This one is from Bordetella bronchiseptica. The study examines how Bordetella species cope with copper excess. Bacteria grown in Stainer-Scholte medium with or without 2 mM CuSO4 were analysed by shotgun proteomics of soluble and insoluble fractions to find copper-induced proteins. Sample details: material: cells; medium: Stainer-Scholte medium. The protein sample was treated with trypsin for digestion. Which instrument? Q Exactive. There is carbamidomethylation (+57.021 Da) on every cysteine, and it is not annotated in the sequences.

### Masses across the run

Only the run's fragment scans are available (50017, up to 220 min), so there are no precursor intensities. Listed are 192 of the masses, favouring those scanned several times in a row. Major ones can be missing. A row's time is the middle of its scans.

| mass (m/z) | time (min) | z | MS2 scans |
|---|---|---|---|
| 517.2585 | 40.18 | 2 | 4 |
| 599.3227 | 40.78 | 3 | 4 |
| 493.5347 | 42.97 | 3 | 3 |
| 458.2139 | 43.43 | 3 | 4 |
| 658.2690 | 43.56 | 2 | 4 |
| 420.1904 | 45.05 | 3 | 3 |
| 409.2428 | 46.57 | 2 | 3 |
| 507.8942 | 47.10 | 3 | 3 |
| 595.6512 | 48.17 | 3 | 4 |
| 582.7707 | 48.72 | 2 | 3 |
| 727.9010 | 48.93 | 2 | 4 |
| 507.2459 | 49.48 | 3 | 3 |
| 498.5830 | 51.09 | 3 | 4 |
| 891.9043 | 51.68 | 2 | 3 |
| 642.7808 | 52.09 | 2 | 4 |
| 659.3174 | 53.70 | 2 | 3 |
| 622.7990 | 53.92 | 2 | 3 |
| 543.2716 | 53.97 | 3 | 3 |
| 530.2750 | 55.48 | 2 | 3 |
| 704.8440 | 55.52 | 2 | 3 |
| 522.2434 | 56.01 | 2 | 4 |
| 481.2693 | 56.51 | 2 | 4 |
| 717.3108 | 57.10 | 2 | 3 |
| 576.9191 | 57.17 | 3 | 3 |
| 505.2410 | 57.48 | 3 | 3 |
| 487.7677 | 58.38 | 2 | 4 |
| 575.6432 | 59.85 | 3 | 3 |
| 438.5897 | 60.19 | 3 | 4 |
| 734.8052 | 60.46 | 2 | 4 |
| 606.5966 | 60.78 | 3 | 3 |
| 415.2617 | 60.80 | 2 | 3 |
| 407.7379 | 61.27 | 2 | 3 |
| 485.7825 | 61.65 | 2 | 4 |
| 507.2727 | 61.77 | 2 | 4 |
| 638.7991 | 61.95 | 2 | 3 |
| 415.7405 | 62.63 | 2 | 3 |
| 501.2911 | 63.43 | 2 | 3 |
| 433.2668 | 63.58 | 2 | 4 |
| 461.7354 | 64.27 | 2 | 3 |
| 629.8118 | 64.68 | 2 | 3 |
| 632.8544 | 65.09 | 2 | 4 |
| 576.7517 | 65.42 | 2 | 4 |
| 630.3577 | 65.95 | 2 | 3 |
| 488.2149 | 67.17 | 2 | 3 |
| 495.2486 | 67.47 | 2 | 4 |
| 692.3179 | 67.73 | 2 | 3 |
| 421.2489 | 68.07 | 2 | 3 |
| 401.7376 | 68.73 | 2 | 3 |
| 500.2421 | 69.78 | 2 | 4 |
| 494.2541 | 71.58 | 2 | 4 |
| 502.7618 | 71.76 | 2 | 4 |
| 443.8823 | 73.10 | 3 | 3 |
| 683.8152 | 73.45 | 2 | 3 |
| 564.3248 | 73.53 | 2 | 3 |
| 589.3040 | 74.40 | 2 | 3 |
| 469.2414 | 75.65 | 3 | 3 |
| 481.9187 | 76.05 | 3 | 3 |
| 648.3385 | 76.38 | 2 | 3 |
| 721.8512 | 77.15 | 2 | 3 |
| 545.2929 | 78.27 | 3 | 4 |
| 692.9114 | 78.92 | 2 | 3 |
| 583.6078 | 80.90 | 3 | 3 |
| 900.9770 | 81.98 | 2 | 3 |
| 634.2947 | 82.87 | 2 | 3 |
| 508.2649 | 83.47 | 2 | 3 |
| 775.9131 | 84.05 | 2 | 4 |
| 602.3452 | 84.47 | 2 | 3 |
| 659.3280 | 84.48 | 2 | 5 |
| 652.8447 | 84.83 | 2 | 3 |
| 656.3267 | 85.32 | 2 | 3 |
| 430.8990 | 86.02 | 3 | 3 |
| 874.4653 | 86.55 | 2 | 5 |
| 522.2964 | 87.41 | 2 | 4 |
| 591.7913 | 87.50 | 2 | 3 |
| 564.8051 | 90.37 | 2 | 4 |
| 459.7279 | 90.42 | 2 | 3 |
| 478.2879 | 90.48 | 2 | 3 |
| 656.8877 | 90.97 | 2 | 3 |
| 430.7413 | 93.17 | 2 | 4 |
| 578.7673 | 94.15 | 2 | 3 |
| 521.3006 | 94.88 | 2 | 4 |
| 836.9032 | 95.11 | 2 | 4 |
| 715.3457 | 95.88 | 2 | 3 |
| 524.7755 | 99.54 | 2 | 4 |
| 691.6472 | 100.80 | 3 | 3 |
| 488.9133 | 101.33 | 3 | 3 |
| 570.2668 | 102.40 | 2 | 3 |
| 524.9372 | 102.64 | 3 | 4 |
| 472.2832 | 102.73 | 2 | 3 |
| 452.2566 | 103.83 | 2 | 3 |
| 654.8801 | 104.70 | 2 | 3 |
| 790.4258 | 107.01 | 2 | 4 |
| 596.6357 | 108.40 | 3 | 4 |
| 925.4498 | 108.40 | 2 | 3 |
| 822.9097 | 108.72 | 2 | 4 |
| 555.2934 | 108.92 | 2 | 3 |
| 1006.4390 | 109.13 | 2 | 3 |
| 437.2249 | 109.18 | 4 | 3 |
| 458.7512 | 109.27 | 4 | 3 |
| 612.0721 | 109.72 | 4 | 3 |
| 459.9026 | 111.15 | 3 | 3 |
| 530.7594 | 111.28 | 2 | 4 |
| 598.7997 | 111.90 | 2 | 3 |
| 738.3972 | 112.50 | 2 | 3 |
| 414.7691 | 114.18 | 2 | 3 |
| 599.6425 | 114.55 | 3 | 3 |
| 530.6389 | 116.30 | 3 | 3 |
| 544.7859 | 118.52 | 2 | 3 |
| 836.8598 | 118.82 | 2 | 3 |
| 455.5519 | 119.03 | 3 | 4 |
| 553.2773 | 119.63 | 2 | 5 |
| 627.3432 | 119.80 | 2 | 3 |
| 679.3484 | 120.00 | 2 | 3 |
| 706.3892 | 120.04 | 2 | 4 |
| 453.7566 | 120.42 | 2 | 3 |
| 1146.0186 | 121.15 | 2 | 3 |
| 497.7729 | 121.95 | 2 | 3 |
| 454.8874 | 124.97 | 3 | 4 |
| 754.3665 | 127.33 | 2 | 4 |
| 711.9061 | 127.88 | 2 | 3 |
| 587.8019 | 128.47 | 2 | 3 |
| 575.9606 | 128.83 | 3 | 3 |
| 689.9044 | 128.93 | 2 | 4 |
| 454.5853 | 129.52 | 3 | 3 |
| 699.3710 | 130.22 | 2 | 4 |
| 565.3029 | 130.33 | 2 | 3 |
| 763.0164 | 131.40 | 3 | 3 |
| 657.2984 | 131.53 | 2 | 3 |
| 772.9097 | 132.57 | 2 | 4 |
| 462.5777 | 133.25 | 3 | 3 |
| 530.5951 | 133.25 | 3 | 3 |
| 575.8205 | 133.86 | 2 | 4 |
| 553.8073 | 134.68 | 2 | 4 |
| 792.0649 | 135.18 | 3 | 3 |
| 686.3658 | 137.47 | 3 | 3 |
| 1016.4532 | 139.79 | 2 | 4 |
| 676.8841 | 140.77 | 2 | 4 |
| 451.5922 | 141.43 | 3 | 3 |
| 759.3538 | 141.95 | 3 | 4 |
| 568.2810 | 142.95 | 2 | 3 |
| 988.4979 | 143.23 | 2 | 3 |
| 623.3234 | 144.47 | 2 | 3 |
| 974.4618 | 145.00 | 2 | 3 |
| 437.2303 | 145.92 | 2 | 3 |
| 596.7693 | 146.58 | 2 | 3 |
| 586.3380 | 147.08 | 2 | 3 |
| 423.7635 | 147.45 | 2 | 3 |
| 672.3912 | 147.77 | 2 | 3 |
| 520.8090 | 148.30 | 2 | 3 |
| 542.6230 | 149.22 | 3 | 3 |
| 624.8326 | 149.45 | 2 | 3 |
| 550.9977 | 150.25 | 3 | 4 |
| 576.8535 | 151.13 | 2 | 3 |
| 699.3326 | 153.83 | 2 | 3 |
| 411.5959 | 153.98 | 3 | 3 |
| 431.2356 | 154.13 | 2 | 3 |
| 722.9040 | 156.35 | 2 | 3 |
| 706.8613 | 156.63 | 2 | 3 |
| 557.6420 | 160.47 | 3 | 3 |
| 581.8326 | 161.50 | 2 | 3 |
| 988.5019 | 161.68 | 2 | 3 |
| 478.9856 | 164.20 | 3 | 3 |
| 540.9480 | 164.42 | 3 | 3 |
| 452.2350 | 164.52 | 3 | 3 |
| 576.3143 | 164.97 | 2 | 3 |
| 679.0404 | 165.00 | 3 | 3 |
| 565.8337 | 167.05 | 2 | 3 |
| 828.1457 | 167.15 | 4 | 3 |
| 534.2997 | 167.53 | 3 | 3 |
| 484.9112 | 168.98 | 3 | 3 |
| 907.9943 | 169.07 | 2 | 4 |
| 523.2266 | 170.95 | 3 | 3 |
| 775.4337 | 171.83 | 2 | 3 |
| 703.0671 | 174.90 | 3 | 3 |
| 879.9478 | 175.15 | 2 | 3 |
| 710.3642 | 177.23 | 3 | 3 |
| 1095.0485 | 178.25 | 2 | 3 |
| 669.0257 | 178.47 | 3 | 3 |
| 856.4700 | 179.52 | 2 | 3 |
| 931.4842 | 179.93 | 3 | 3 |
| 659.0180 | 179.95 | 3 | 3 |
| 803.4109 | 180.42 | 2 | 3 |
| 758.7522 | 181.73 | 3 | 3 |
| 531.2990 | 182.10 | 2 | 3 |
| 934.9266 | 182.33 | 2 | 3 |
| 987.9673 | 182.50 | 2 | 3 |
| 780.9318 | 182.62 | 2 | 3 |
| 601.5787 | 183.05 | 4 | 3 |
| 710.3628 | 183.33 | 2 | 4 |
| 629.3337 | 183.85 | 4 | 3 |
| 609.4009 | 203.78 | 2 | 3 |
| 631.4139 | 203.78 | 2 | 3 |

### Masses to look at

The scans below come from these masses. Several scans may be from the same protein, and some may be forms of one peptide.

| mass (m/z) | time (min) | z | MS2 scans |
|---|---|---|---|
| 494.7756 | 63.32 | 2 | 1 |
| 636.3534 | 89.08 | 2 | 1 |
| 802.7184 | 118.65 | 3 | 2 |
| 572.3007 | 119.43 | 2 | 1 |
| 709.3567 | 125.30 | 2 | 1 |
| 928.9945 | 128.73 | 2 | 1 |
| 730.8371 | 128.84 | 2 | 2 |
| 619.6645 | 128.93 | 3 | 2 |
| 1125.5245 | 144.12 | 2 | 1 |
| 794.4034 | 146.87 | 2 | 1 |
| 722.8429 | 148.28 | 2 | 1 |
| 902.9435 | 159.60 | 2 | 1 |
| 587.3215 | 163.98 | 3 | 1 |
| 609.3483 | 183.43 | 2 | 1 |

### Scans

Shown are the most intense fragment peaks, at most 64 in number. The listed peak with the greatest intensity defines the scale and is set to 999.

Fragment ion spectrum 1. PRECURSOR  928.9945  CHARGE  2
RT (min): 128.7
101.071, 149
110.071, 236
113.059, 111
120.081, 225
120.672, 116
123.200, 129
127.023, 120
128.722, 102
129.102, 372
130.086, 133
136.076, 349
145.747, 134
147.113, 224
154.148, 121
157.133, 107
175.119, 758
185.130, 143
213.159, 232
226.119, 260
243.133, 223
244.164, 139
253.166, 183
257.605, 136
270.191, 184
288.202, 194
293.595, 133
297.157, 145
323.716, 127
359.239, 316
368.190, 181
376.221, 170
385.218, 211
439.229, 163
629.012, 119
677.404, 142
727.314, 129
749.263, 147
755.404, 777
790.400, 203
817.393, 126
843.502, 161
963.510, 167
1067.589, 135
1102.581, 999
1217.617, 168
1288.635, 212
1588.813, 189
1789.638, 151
Top hit: LRDALADAQISQSELAR, near certain
Source protein: Phage repressor (BB1678, A0A0H3LQ66)
Peak identities: y_1 +R = 175.12, y_3 +LA = 359.24, y_7 = 790.40, y_10 +AQI = 1102.58, y_11 +D = 1217.62, y_12 +A = 1288.64, b_2 +LR = 270.19, b_3 +D = 385.22, b_7 = 755.40, b_10 +AQI = 1067.59, b_2-NH3 = 253.17, b_3-NH3 = 368.19, b_4-NH3 = 439.23, int. AL-CO = 157.13, int. AL = 185.13, int. EL = 243.13, Imm-Q = 101.07

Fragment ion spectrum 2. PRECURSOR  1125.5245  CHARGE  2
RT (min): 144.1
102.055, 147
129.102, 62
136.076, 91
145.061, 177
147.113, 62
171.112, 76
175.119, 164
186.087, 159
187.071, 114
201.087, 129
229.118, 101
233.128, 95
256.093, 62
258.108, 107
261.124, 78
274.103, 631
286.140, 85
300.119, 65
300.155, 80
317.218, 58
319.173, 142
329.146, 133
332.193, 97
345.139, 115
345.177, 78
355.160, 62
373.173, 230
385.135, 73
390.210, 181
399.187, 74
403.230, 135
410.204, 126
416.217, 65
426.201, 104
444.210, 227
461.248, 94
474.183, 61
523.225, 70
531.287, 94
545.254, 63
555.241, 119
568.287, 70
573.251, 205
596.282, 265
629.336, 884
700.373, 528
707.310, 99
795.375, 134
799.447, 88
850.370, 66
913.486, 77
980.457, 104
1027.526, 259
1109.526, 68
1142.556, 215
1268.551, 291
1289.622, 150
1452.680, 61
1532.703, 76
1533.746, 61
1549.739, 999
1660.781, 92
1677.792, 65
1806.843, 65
Top hit: SGEVAEQPYFDNNVAPAAAGSR, near certain
Source protein: Phage repressor (BB1678, A0A0H3LQ66)
Peak identities: y_1 +R = 175.12, y_3 +GS = 319.17, y_4 +A = 390.21, y_5 +A = 461.25, y_7 +PA = 629.34, y_8 +A = 700.37, y_9 +V = 799.45, y_10 +N = 913.49, y_11 +N = 1027.53, y_12 +D = 1142.56, y_13 +F = 1289.62, y_14 +Y = 1452.68, y_15 +P = 1549.74, y_16 +Q = 1677.79, y_17 +E = 1806.84, b_2 +SG = 145.06, b_3 +E = 274.10, b_4 +V = 373.17, b_5 +A = 444.21, b_6 +E = 573.25, y_15-NH3 = 1532.70, y_16-NH3 = 1660.78, y_19-NH3++ = 980.46, b_3-H2O = 256.09, b_4-H2O = 355.16, b_5-H2O = 426.20, b_6-H2O = 555.24, a_4 = 345.18, a_5 = 416.22, a_6 = 545.25, int. VA = 171.11, int. GE = 187.07, int. AE = 201.09, int. EV = 229.12, int. PY-CO = 233.13, int. EQ = 258.11, int. PY = 261.12, int. GEV = 286.14, int. EVA = 300.16, int. AEQ = 329.15, Imm-E = 102.06, Imm-Y = 136.08

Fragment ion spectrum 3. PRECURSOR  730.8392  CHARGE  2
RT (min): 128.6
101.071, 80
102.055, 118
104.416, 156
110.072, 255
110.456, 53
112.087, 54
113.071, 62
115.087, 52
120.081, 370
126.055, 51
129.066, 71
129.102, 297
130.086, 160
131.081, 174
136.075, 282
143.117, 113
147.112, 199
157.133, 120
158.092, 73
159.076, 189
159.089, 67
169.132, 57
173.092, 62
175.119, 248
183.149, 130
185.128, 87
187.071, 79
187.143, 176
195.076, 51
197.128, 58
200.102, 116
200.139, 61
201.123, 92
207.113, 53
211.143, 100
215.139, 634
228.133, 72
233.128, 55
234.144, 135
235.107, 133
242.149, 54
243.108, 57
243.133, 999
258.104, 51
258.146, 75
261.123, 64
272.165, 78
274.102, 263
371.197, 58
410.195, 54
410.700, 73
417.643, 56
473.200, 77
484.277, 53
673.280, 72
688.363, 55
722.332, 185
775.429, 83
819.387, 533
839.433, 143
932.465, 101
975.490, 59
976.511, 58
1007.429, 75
Top hit: SADFSNPYM[Oxidation]VVSK, very likely
Source protein: ABC transporter, substrate-binding protein, family 3 (L490_0438, A0ABR4R750)
Peak identities: y_1 +K = 147.11, y_2 +S = 234.14, y_7 = 839.43, b_2 +SA = 159.08, b_3 +D = 274.10, y_1-H2O = 129.10, y_1-NH3 = 130.09, y_7-CH4SO = 775.43, y_9-CH4SO = 976.51, a_2 = 131.08, Imm-F = 120.08, Imm-Y = 136.08

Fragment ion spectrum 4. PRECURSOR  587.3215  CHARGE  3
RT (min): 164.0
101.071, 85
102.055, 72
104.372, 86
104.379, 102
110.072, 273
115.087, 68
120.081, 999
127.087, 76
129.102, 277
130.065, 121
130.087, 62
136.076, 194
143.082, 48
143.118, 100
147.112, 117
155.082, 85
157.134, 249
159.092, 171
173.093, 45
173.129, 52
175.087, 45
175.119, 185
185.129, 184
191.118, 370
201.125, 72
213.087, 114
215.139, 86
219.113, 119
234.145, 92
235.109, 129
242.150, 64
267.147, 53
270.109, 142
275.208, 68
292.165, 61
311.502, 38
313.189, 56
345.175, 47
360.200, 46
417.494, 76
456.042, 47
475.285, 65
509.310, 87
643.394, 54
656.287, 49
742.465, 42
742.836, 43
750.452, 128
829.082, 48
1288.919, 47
Top hit: IAGPDLSQDIGAIAYKK, very likely
Source protein: ABC transporter, substrate-binding protein, family 3 (L490_0438, A0ABR4R750)
Peak identities: y_1 +K = 147.11, y_2 +K = 275.21, y_4 +AY = 509.31, y_7 +GAI = 750.45, b_2 +IA = 185.13, b_3 +G = 242.15, y_1-H2O = 129.10, y_1-NH3 = 130.09, a_2 = 157.13, Imm-Q = 101.07, Imm-Y = 136.08

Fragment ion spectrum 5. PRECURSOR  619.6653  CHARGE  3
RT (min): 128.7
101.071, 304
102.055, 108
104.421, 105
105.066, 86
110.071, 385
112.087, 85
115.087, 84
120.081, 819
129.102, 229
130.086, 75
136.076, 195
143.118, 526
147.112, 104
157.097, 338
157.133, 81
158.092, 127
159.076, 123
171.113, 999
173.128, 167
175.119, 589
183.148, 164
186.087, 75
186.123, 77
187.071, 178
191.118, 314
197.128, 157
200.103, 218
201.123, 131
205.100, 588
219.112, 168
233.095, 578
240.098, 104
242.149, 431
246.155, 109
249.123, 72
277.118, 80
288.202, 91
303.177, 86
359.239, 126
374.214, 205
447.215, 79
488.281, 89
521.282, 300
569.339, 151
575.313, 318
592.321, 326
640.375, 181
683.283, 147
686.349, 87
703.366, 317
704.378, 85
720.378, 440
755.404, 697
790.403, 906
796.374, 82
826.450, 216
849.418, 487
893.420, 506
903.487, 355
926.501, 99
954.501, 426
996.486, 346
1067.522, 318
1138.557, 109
Same neutral mass as scan 1, at another charge and at about the same time. The peaks in common include scan 1's b_7, y_1, y_3 and y_7.
Top hit: LRDALADAQISQSELAR, near certain
Source protein: Phage repressor (BB1678, A0A0H3LQ66)
Peak identities: y_1 +R = 175.12, y_2 +A = 246.16, y_3 +L = 359.24, y_4 +E = 488.28, y_5 +S = 575.31, y_6 +Q = 703.37, y_7 +S = 790.40, y_8 +I = 903.49, b_5 = 569.34, b_6 +A = 640.38, b_7 +D = 755.40, b_9 +AQ = 954.50, y_1-NH3 = 158.09, y_6-NH3 = 686.35, a_9 = 926.50, Imm-Q = 101.07, Imm-E = 102.06, Imm-R-NH3 = 112.09
Probable second peptide in the scan: VAAFEQAFAQR, charge 2, m/z 619.32; its peaks: b_2 = 171.11, b_3 = 242.15, y_2 = 303.18, y_3 = 374.21, y_4 = 521.28, y_5 = 592.32, y_6 = 720.38, y_7 = 849.42, y_8 = 996.49, y_9 = 1067.52, y_10 = 1138.56

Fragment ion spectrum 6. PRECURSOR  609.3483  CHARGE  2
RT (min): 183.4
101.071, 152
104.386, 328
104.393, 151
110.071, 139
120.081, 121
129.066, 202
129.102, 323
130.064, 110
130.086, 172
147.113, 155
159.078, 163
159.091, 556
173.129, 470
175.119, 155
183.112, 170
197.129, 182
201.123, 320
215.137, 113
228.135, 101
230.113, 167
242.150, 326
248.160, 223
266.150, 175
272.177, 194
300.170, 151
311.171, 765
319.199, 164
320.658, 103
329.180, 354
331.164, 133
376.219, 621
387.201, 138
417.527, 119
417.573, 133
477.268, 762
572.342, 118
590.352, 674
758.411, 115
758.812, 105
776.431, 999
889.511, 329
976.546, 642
Top hit: GAISLWLTGATK, near certain
Source protein: Phage repressor (BB1678, A0A0H3LQ66)
Peak identities: y_1 +K = 147.11, y_2 +T = 248.16, y_3 +A = 319.20, y_4 +G = 376.22, y_5 +T = 477.27, y_6 +L = 590.35, y_7 +W = 776.43, y_8 +L = 889.51, y_9 +S = 976.55, b_2 +GA = 129.07, b_3 +I = 242.15, b_4 +S = 329.18, y_1-H2O = 129.10, y_1-NH3 = 130.09, y_6-H2O = 572.34, b_4-H2O = 311.17, a_2 = 101.07, int. TG = 159.08, int. IS-CO = 173.13, int. IS-H2O = 183.11, int. LT-H2O = 197.13, int. IS = 201.12, int. LT = 215.14, int. TGA = 230.11, int. LW-CO = 272.18, int. LW = 300.17, int. TGAT = 331.16, int. SLW = 387.20, Imm-W = 159.09

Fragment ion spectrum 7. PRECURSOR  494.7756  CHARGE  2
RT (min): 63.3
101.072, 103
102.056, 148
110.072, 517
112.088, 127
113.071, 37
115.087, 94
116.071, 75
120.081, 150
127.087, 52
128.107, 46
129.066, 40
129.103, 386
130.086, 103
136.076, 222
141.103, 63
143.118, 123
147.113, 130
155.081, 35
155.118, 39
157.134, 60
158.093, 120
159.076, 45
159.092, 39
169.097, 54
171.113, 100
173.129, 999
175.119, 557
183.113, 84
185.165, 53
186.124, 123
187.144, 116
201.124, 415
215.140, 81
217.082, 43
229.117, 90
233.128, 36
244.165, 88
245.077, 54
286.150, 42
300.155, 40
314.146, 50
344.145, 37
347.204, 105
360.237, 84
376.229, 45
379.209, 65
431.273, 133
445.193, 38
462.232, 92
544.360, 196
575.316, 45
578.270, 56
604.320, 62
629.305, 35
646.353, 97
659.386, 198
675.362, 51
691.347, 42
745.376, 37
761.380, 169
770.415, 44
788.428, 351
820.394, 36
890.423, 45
Top hit: SLEDLAGKR, near certain
Source protein: ABC transporter, substrate-binding protein, family 3 (L490_0438, A0ABR4R750)
Peak identities: y_1 +R = 175.12, y_3 +GK = 360.24, y_4 +A = 431.27, y_5 +L = 544.36, y_6 +D = 659.39, y_7 +E = 788.43, b_2 +SL = 201.12, b_4 +ED = 445.19, y_1-NH3 = 158.09, y_7-H2O = 770.42, b_2-H2O = 183.11, a_2 = 173.13, int. AG-CO = 101.07, int. AG = 129.07, int. GK = 186.12, int. ED-CO = 217.08, int. DL = 229.12, int. ED = 245.08, int. DLA = 300.16, Imm-E = 102.06, Imm-R-NH3 = 112.09

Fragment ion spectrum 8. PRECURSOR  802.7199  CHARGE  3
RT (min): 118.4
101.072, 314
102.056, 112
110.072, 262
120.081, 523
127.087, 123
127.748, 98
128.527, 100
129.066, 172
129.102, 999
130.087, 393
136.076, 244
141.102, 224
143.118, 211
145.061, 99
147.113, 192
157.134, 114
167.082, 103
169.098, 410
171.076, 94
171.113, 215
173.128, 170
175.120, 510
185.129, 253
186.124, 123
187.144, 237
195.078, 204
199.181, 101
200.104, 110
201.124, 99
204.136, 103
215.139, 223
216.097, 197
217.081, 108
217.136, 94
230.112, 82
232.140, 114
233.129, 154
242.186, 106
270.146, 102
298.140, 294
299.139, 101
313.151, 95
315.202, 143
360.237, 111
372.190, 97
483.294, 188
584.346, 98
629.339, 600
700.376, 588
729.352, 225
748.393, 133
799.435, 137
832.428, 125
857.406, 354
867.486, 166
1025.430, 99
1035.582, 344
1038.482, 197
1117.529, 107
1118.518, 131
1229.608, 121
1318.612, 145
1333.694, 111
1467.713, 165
Against scan 2, the neutral mass is about 156.10 Da heavier. Recurring here: scan 2's y_1, y_7, y_8 and y_9. Shifted by that mass: scan 2's b_6 to 729.35 (b_7 here).
Top hit: RSGEVAEQPYFDNNVAPAAAGSR, very likely
Source protein: Phage repressor (BB1678, A0A0H3LQ66)
Peak identities: y_1 +R = 175.12, y_7 = 629.34, y_8 +A = 700.38, y_9 +V = 799.44, b_7 = 729.35, b_8 +Q = 857.41, b_10 +PY = 1117.53, int. AAG = 200.10, int. AGS = 216.10, Imm-Q = 101.07, Imm-E = 102.06, Imm-F = 120.08, Imm-Y = 136.08

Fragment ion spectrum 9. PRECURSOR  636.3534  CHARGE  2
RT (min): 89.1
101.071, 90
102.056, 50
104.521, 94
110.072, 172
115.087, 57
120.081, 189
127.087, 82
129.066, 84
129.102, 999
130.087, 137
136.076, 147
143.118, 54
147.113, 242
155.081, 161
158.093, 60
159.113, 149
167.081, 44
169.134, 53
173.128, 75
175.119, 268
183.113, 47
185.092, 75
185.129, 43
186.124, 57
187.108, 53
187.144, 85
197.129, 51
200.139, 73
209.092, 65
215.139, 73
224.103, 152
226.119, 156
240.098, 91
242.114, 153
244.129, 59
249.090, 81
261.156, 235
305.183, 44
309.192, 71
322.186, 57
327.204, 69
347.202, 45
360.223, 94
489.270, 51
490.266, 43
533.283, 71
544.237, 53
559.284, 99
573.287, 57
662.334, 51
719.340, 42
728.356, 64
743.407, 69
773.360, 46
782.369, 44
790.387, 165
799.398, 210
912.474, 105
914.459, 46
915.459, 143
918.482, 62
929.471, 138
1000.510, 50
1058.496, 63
Top hit: KGQDDLAAIVNK, near certain
Source protein: ABC transporter, substrate-binding protein, family 3 (L490_0438, A0ABR4R750)
Peak identities: y_1 +K = 147.11, y_2 +N = 261.16, y_3 +V = 360.22, b_2 +KG = 186.12, b_5 +QDD = 544.24, b_7 +LA = 728.36, b_8 +A = 799.40, b_9 +I = 912.47, y_1-H2O = 129.10, y_1-NH3 = 130.09, y_2-NH3 = 244.13, b_8-NH3 = 782.37, Imm-Q = 101.07

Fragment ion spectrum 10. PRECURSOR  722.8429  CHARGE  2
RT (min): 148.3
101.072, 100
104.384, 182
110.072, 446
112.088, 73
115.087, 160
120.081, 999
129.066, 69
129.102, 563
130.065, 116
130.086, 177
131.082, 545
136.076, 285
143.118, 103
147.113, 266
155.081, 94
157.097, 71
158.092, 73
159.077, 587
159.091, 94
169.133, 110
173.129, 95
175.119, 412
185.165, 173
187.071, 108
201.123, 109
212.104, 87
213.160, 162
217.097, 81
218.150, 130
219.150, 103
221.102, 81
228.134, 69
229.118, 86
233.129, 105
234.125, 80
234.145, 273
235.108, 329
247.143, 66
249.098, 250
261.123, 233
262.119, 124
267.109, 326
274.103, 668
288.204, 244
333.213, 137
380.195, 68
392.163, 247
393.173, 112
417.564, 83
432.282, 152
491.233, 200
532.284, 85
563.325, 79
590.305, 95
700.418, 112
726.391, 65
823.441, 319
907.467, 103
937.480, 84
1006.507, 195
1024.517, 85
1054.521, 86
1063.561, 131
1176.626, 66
Compared with scan 3, this peptide measures about 15.99 Da lighter. Recurring here: scan 3's b_2, b_3, y_1 and y_2. Moved by the same mass: that scan's y_7 to 823.44.
Top hit: SADFSNPYMVVSK, near certain
Source protein: ABC transporter, substrate-binding protein, family 3 (L490_0438, A0ABR4R750)
Peak identities: y_1 +K = 147.11, y_2 +S = 234.15, y_3 +V = 333.21, y_4 +V = 432.28, y_5 +M = 563.33, y_6 +Y = 726.39, y_7 +P = 823.44, y_8 +N = 937.48, y_9 +S = 1024.52, b_2 +SA = 159.08, b_3 +D = 274.10, y_1-H2O = 129.10, y_1-NH3 = 130.09, y_9-H2O = 1006.51, a_2 = 131.08, int. AD = 187.07, int. NP = 212.10, int. FS-H2O = 217.10, int. PY-CO = 233.13, int. FS = 235.11, int. PY = 261.12, int. PYM = 392.16, int. PYMV = 491.23, int. PYMVV = 590.31, Imm-F = 120.08, Imm-Y = 136.08

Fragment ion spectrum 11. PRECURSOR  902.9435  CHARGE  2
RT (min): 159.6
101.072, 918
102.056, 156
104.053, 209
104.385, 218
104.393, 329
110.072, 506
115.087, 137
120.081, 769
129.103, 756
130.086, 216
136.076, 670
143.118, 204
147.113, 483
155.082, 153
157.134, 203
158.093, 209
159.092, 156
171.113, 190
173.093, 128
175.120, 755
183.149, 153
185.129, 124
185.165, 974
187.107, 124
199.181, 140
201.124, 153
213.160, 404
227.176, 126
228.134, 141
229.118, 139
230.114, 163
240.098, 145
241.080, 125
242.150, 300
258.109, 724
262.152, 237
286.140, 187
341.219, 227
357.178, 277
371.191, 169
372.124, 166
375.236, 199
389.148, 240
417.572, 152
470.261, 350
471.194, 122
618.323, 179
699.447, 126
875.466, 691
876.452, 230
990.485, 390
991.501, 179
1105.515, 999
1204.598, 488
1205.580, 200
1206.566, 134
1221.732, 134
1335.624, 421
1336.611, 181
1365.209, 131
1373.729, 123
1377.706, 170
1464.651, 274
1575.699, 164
Top hit: VIQEMVDDGSLNEISR, near certain
Source protein: ABC transporter, substrate-binding protein, family 3 (L490_0438, A0ABR4R750)
Peak identities: y_1 +R = 175.12, y_2 +S = 262.15, y_3 +I = 375.24, y_5 +NE = 618.32, y_8 +GSL = 875.47, y_9 +D = 990.49, y_10 +D = 1105.52, y_12 +MV = 1335.62, y_13 +E = 1464.65, b_2 +VI = 213.16, b_3 +Q = 341.22, b_4 +E = 470.26, y_1-NH3 = 158.09, y_14-NH3 = 1575.70, a_2 = 185.17, int. LNE = 357.18, int. IQE = 371.19, int. QEM = 389.15, Imm-Q = 101.07, Imm-E = 102.06, Imm-M = 104.05

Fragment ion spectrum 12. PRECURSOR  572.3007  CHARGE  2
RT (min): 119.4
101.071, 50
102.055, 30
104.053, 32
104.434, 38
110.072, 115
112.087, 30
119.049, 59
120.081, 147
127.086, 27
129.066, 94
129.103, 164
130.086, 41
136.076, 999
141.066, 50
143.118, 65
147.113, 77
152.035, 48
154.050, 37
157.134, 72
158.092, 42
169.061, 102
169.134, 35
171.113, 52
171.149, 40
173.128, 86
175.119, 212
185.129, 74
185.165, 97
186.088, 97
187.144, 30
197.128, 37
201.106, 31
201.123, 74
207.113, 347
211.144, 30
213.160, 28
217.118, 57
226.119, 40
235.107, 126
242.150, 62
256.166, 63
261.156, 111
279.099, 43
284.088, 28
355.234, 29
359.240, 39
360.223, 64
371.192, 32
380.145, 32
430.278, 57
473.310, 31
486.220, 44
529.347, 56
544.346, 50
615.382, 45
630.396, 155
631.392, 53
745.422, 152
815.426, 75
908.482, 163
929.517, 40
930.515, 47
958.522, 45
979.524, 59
Relative to scan 9, the neutral mass is about 128.11 Da lighter. Recurring here: scan 9's y_1, y_2 and y_3.
Top hit: GQDDLAAIVNK, very likely
Source protein: ABC transporter, substrate-binding protein, family 3 (L490_0438, A0ABR4R750)
Peak identities: y_1 +K = 147.11, y_2 +N = 261.16, y_3 +V = 360.22, y_4 +I = 473.31, y_5 +A = 544.35, y_6 +A = 615.38, y_9 +DDL = 958.52, b_2 +GQ = 186.09, y_1-H2O = 129.10, y_1-NH3 = 130.09, b_2-NH3 = 169.06, b_3-NH3 = 284.09, a_2 = 158.09, Imm-Q = 101.07

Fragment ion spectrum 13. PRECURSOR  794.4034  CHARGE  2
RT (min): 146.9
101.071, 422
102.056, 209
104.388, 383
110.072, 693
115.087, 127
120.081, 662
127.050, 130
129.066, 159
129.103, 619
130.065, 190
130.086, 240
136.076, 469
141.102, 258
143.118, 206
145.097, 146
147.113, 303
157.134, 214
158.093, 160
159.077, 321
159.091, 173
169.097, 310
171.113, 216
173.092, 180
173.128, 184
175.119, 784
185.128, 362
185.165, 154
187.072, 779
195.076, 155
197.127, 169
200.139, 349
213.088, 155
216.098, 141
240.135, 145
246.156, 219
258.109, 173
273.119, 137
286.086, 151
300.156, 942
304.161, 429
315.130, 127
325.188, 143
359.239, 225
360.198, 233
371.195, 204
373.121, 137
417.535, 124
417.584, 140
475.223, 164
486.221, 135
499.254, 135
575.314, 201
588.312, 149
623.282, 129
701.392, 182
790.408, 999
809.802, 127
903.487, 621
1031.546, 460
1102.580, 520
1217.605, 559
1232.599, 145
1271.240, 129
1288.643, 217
Compared with scan 5, this peptide measures about 269.18 Da lighter. The peaks in common include scan 5's y_1, y_2, y_3, y_5, y_7 and y_8. Moved by the same mass: scan 5's b_5 to 300.16 (b_3 here), b_6 to 371.20 (b_4 here), b_7 to 486.22 (b_5 here).
Top hit: DALADAQISQSELAR, near certain
Source protein: Phage repressor (BB1678, A0A0H3LQ66)
Peak identities: y_1 +R = 175.12, y_2 +A = 246.16, y_3 +L = 359.24, y_5 +SE = 575.31, y_7 +SQ = 790.41, y_8 +I = 903.49, y_9 +Q = 1031.55, y_10 +A = 1102.58, y_11 +D = 1217.61, y_12 +A = 1288.64, b_2 +DA = 187.07, b_3 +L = 300.16, b_4 +A = 371.20, b_5 +D = 486.22, y_1-NH3 = 158.09, a_2 = 159.08, int. ADA = 258.11, int. DAQ = 315.13, Imm-Q = 101.07, Imm-E = 102.06

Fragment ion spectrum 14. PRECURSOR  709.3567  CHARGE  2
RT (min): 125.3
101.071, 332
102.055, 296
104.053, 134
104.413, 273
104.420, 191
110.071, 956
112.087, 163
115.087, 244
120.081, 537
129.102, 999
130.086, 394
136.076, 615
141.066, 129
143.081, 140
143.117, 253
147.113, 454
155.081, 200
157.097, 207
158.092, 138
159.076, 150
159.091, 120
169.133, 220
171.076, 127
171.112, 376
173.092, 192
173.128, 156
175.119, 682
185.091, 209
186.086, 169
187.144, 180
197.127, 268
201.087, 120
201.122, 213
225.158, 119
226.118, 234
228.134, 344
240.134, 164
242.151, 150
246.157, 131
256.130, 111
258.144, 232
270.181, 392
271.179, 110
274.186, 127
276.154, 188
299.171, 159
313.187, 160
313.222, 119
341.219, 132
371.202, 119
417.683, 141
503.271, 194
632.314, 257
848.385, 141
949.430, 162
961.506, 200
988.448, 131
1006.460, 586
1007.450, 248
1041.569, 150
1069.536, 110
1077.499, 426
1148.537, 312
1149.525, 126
Top hit: LGVAAGTTDEAWAR, near certain
Source protein: ABC transporter, substrate-binding protein, family 3 (L490_0438, A0ABR4R750)
Peak identities: y_1 +R = 175.12, y_2 +A = 246.16, y_4 +AW = 503.27, y_5 +E = 632.31, y_7 +TD = 848.39, y_8 +T = 949.43, y_9 +G = 1006.46, y_10 +A = 1077.50, y_11 +A = 1148.54, b_2 +LG = 171.11, b_3 +V = 270.18, b_4 +A = 341.22, y_1-NH3 = 158.09, y_9-H2O = 988.45, a_2 = 143.12, a_4 = 313.22, int. GVA = 228.13, int. VAA = 242.15, int. GVAA = 299.17, Imm-E = 102.06, Imm-R-NH3 = 112.09, Imm-W = 159.09

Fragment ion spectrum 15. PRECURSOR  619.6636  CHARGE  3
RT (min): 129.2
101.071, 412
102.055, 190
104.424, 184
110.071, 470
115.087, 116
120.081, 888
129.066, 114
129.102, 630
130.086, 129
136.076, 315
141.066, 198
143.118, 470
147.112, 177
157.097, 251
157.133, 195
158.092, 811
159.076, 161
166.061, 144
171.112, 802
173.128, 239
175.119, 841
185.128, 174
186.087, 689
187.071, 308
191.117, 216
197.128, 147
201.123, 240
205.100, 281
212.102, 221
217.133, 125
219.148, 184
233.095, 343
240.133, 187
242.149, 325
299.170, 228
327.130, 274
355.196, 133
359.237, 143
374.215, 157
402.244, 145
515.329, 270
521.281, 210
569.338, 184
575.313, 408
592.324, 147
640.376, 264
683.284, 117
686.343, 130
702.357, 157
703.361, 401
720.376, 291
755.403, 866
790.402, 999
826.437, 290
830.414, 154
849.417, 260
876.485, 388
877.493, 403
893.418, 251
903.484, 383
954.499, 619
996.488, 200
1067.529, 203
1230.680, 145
Same precursor as scan 5. Recurring here: that scan's b_6, b_7, b_9, y_1, y_3, y_5, y_7 and y_8.
Top hit: LRDALADAQISQSELAR, near certain
Source protein: Phage repressor (BB1678, A0A0H3LQ66)
Peak identities: y_1 +R = 175.12, y_3 +LA = 359.24, y_5 +SE = 575.31, y_7 +SQ = 790.40, y_8 +I = 903.48, b_5 = 569.34, b_6 +A = 640.38, b_7 +D = 755.40, b_8 +A = 826.44, b_9 +Q = 954.50, y_1-NH3 = 158.09, y_6-NH3 = 686.34, Imm-Q = 101.07, Imm-E = 102.06

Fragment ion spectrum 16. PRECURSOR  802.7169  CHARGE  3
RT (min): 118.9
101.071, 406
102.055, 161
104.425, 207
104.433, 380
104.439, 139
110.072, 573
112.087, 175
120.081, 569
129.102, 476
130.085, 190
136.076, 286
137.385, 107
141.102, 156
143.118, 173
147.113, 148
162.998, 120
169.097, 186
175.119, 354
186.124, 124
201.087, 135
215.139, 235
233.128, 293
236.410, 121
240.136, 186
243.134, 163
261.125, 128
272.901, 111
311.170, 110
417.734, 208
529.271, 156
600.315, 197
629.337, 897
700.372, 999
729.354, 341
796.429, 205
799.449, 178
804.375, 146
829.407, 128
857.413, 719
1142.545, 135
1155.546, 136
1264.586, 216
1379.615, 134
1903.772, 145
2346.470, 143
Same precursor as scan 8. The peaks in common include scan 8's b_7, b_8, y_1, y_7, y_8 and y_9.
Top hit: RSGEVAEQPYFDNNVAPAAAGSR, very likely
Source protein: Phage repressor (BB1678, A0A0H3LQ66)
Peak identities: y_1 +R = 175.12, y_7 = 629.34, y_8 +A = 700.37, y_9 +V = 799.45, y_12 +DNN = 1142.55, b_5 = 529.27, b_6 +A = 600.32, b_7 +E = 729.35, b_8 +Q = 857.41, b_11 +PYF = 1264.59, b_12 +D = 1379.62, int. AP-CO = 141.10, int. AP = 169.10, int. AE = 201.09, int. PY-CO = 233.13, int. APA = 240.14, int. PY = 261.13, int. APAA = 311.17, Imm-Q = 101.07, Imm-E = 102.06, Imm-R-NH3 = 112.09, Imm-F = 120.08, Imm-Y = 136.08

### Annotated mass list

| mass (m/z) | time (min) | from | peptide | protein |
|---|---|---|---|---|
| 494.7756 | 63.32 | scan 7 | SLEDLAGKR | ABC transporter, substrate-binding protein, family 3 (A0ABR4R750) |
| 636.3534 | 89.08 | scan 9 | KGQDDLAAIVNK | ABC transporter, substrate-binding protein, family 3 (A0ABR4R750) |
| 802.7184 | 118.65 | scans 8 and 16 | RSGEVAEQPYFDNNVAPAAAGSR | Phage repressor (A0A0H3LQ66) |
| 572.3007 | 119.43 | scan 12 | GQDDLAAIVNK | ABC transporter, substrate-binding protein, family 3 (A0ABR4R750) |
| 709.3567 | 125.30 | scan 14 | LGVAAGTTDEAWAR | ABC transporter, substrate-binding protein, family 3 (A0ABR4R750) |
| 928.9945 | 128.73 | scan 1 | LRDALADAQISQSELAR | Phage repressor (A0A0H3LQ66) |
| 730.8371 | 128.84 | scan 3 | SADFSNPYM[Oxidation]VVSK | ABC transporter, substrate-binding protein, family 3 (A0ABR4R750) |
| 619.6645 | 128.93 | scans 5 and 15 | LRDALADAQISQSELAR | Phage repressor (A0A0H3LQ66) |
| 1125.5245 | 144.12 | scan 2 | SGEVAEQPYFDNNVAPAAAGSR | Phage repressor (A0A0H3LQ66) |
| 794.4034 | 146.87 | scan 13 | DALADAQISQSELAR | Phage repressor (A0A0H3LQ66) |
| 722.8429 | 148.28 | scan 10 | SADFSNPYMVVSK | ABC transporter, substrate-binding protein, family 3 (A0ABR4R750) |
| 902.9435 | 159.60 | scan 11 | VIQEMVDDGSLNEISR | ABC transporter, substrate-binding protein, family 3 (A0ABR4R750) |
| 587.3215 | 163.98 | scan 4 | IAGPDLSQDIGAIAYKK | ABC transporter, substrate-binding protein, family 3 (A0ABR4R750) |
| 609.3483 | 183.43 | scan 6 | GAISLWLTGATK | Phage repressor (A0A0H3LQ66) |

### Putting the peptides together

- Scans 1, 2, 5, 6, 8, 13, 15 and 16: 5 peptides of Phage repressor (BB1678, A0A0H3LQ66). These scans cover residues 8-24, 31-42 and 71-93 of its 227 residues.
- Scans 3, 4, 7, 9, 10, 11, 12 and 14: 7 peptides of ABC transporter, substrate-binding protein, family 3 (L490_0438, A0ABR4R750). These scans cover residues 117-129, 142-164 and 213-256 of its 276 residues.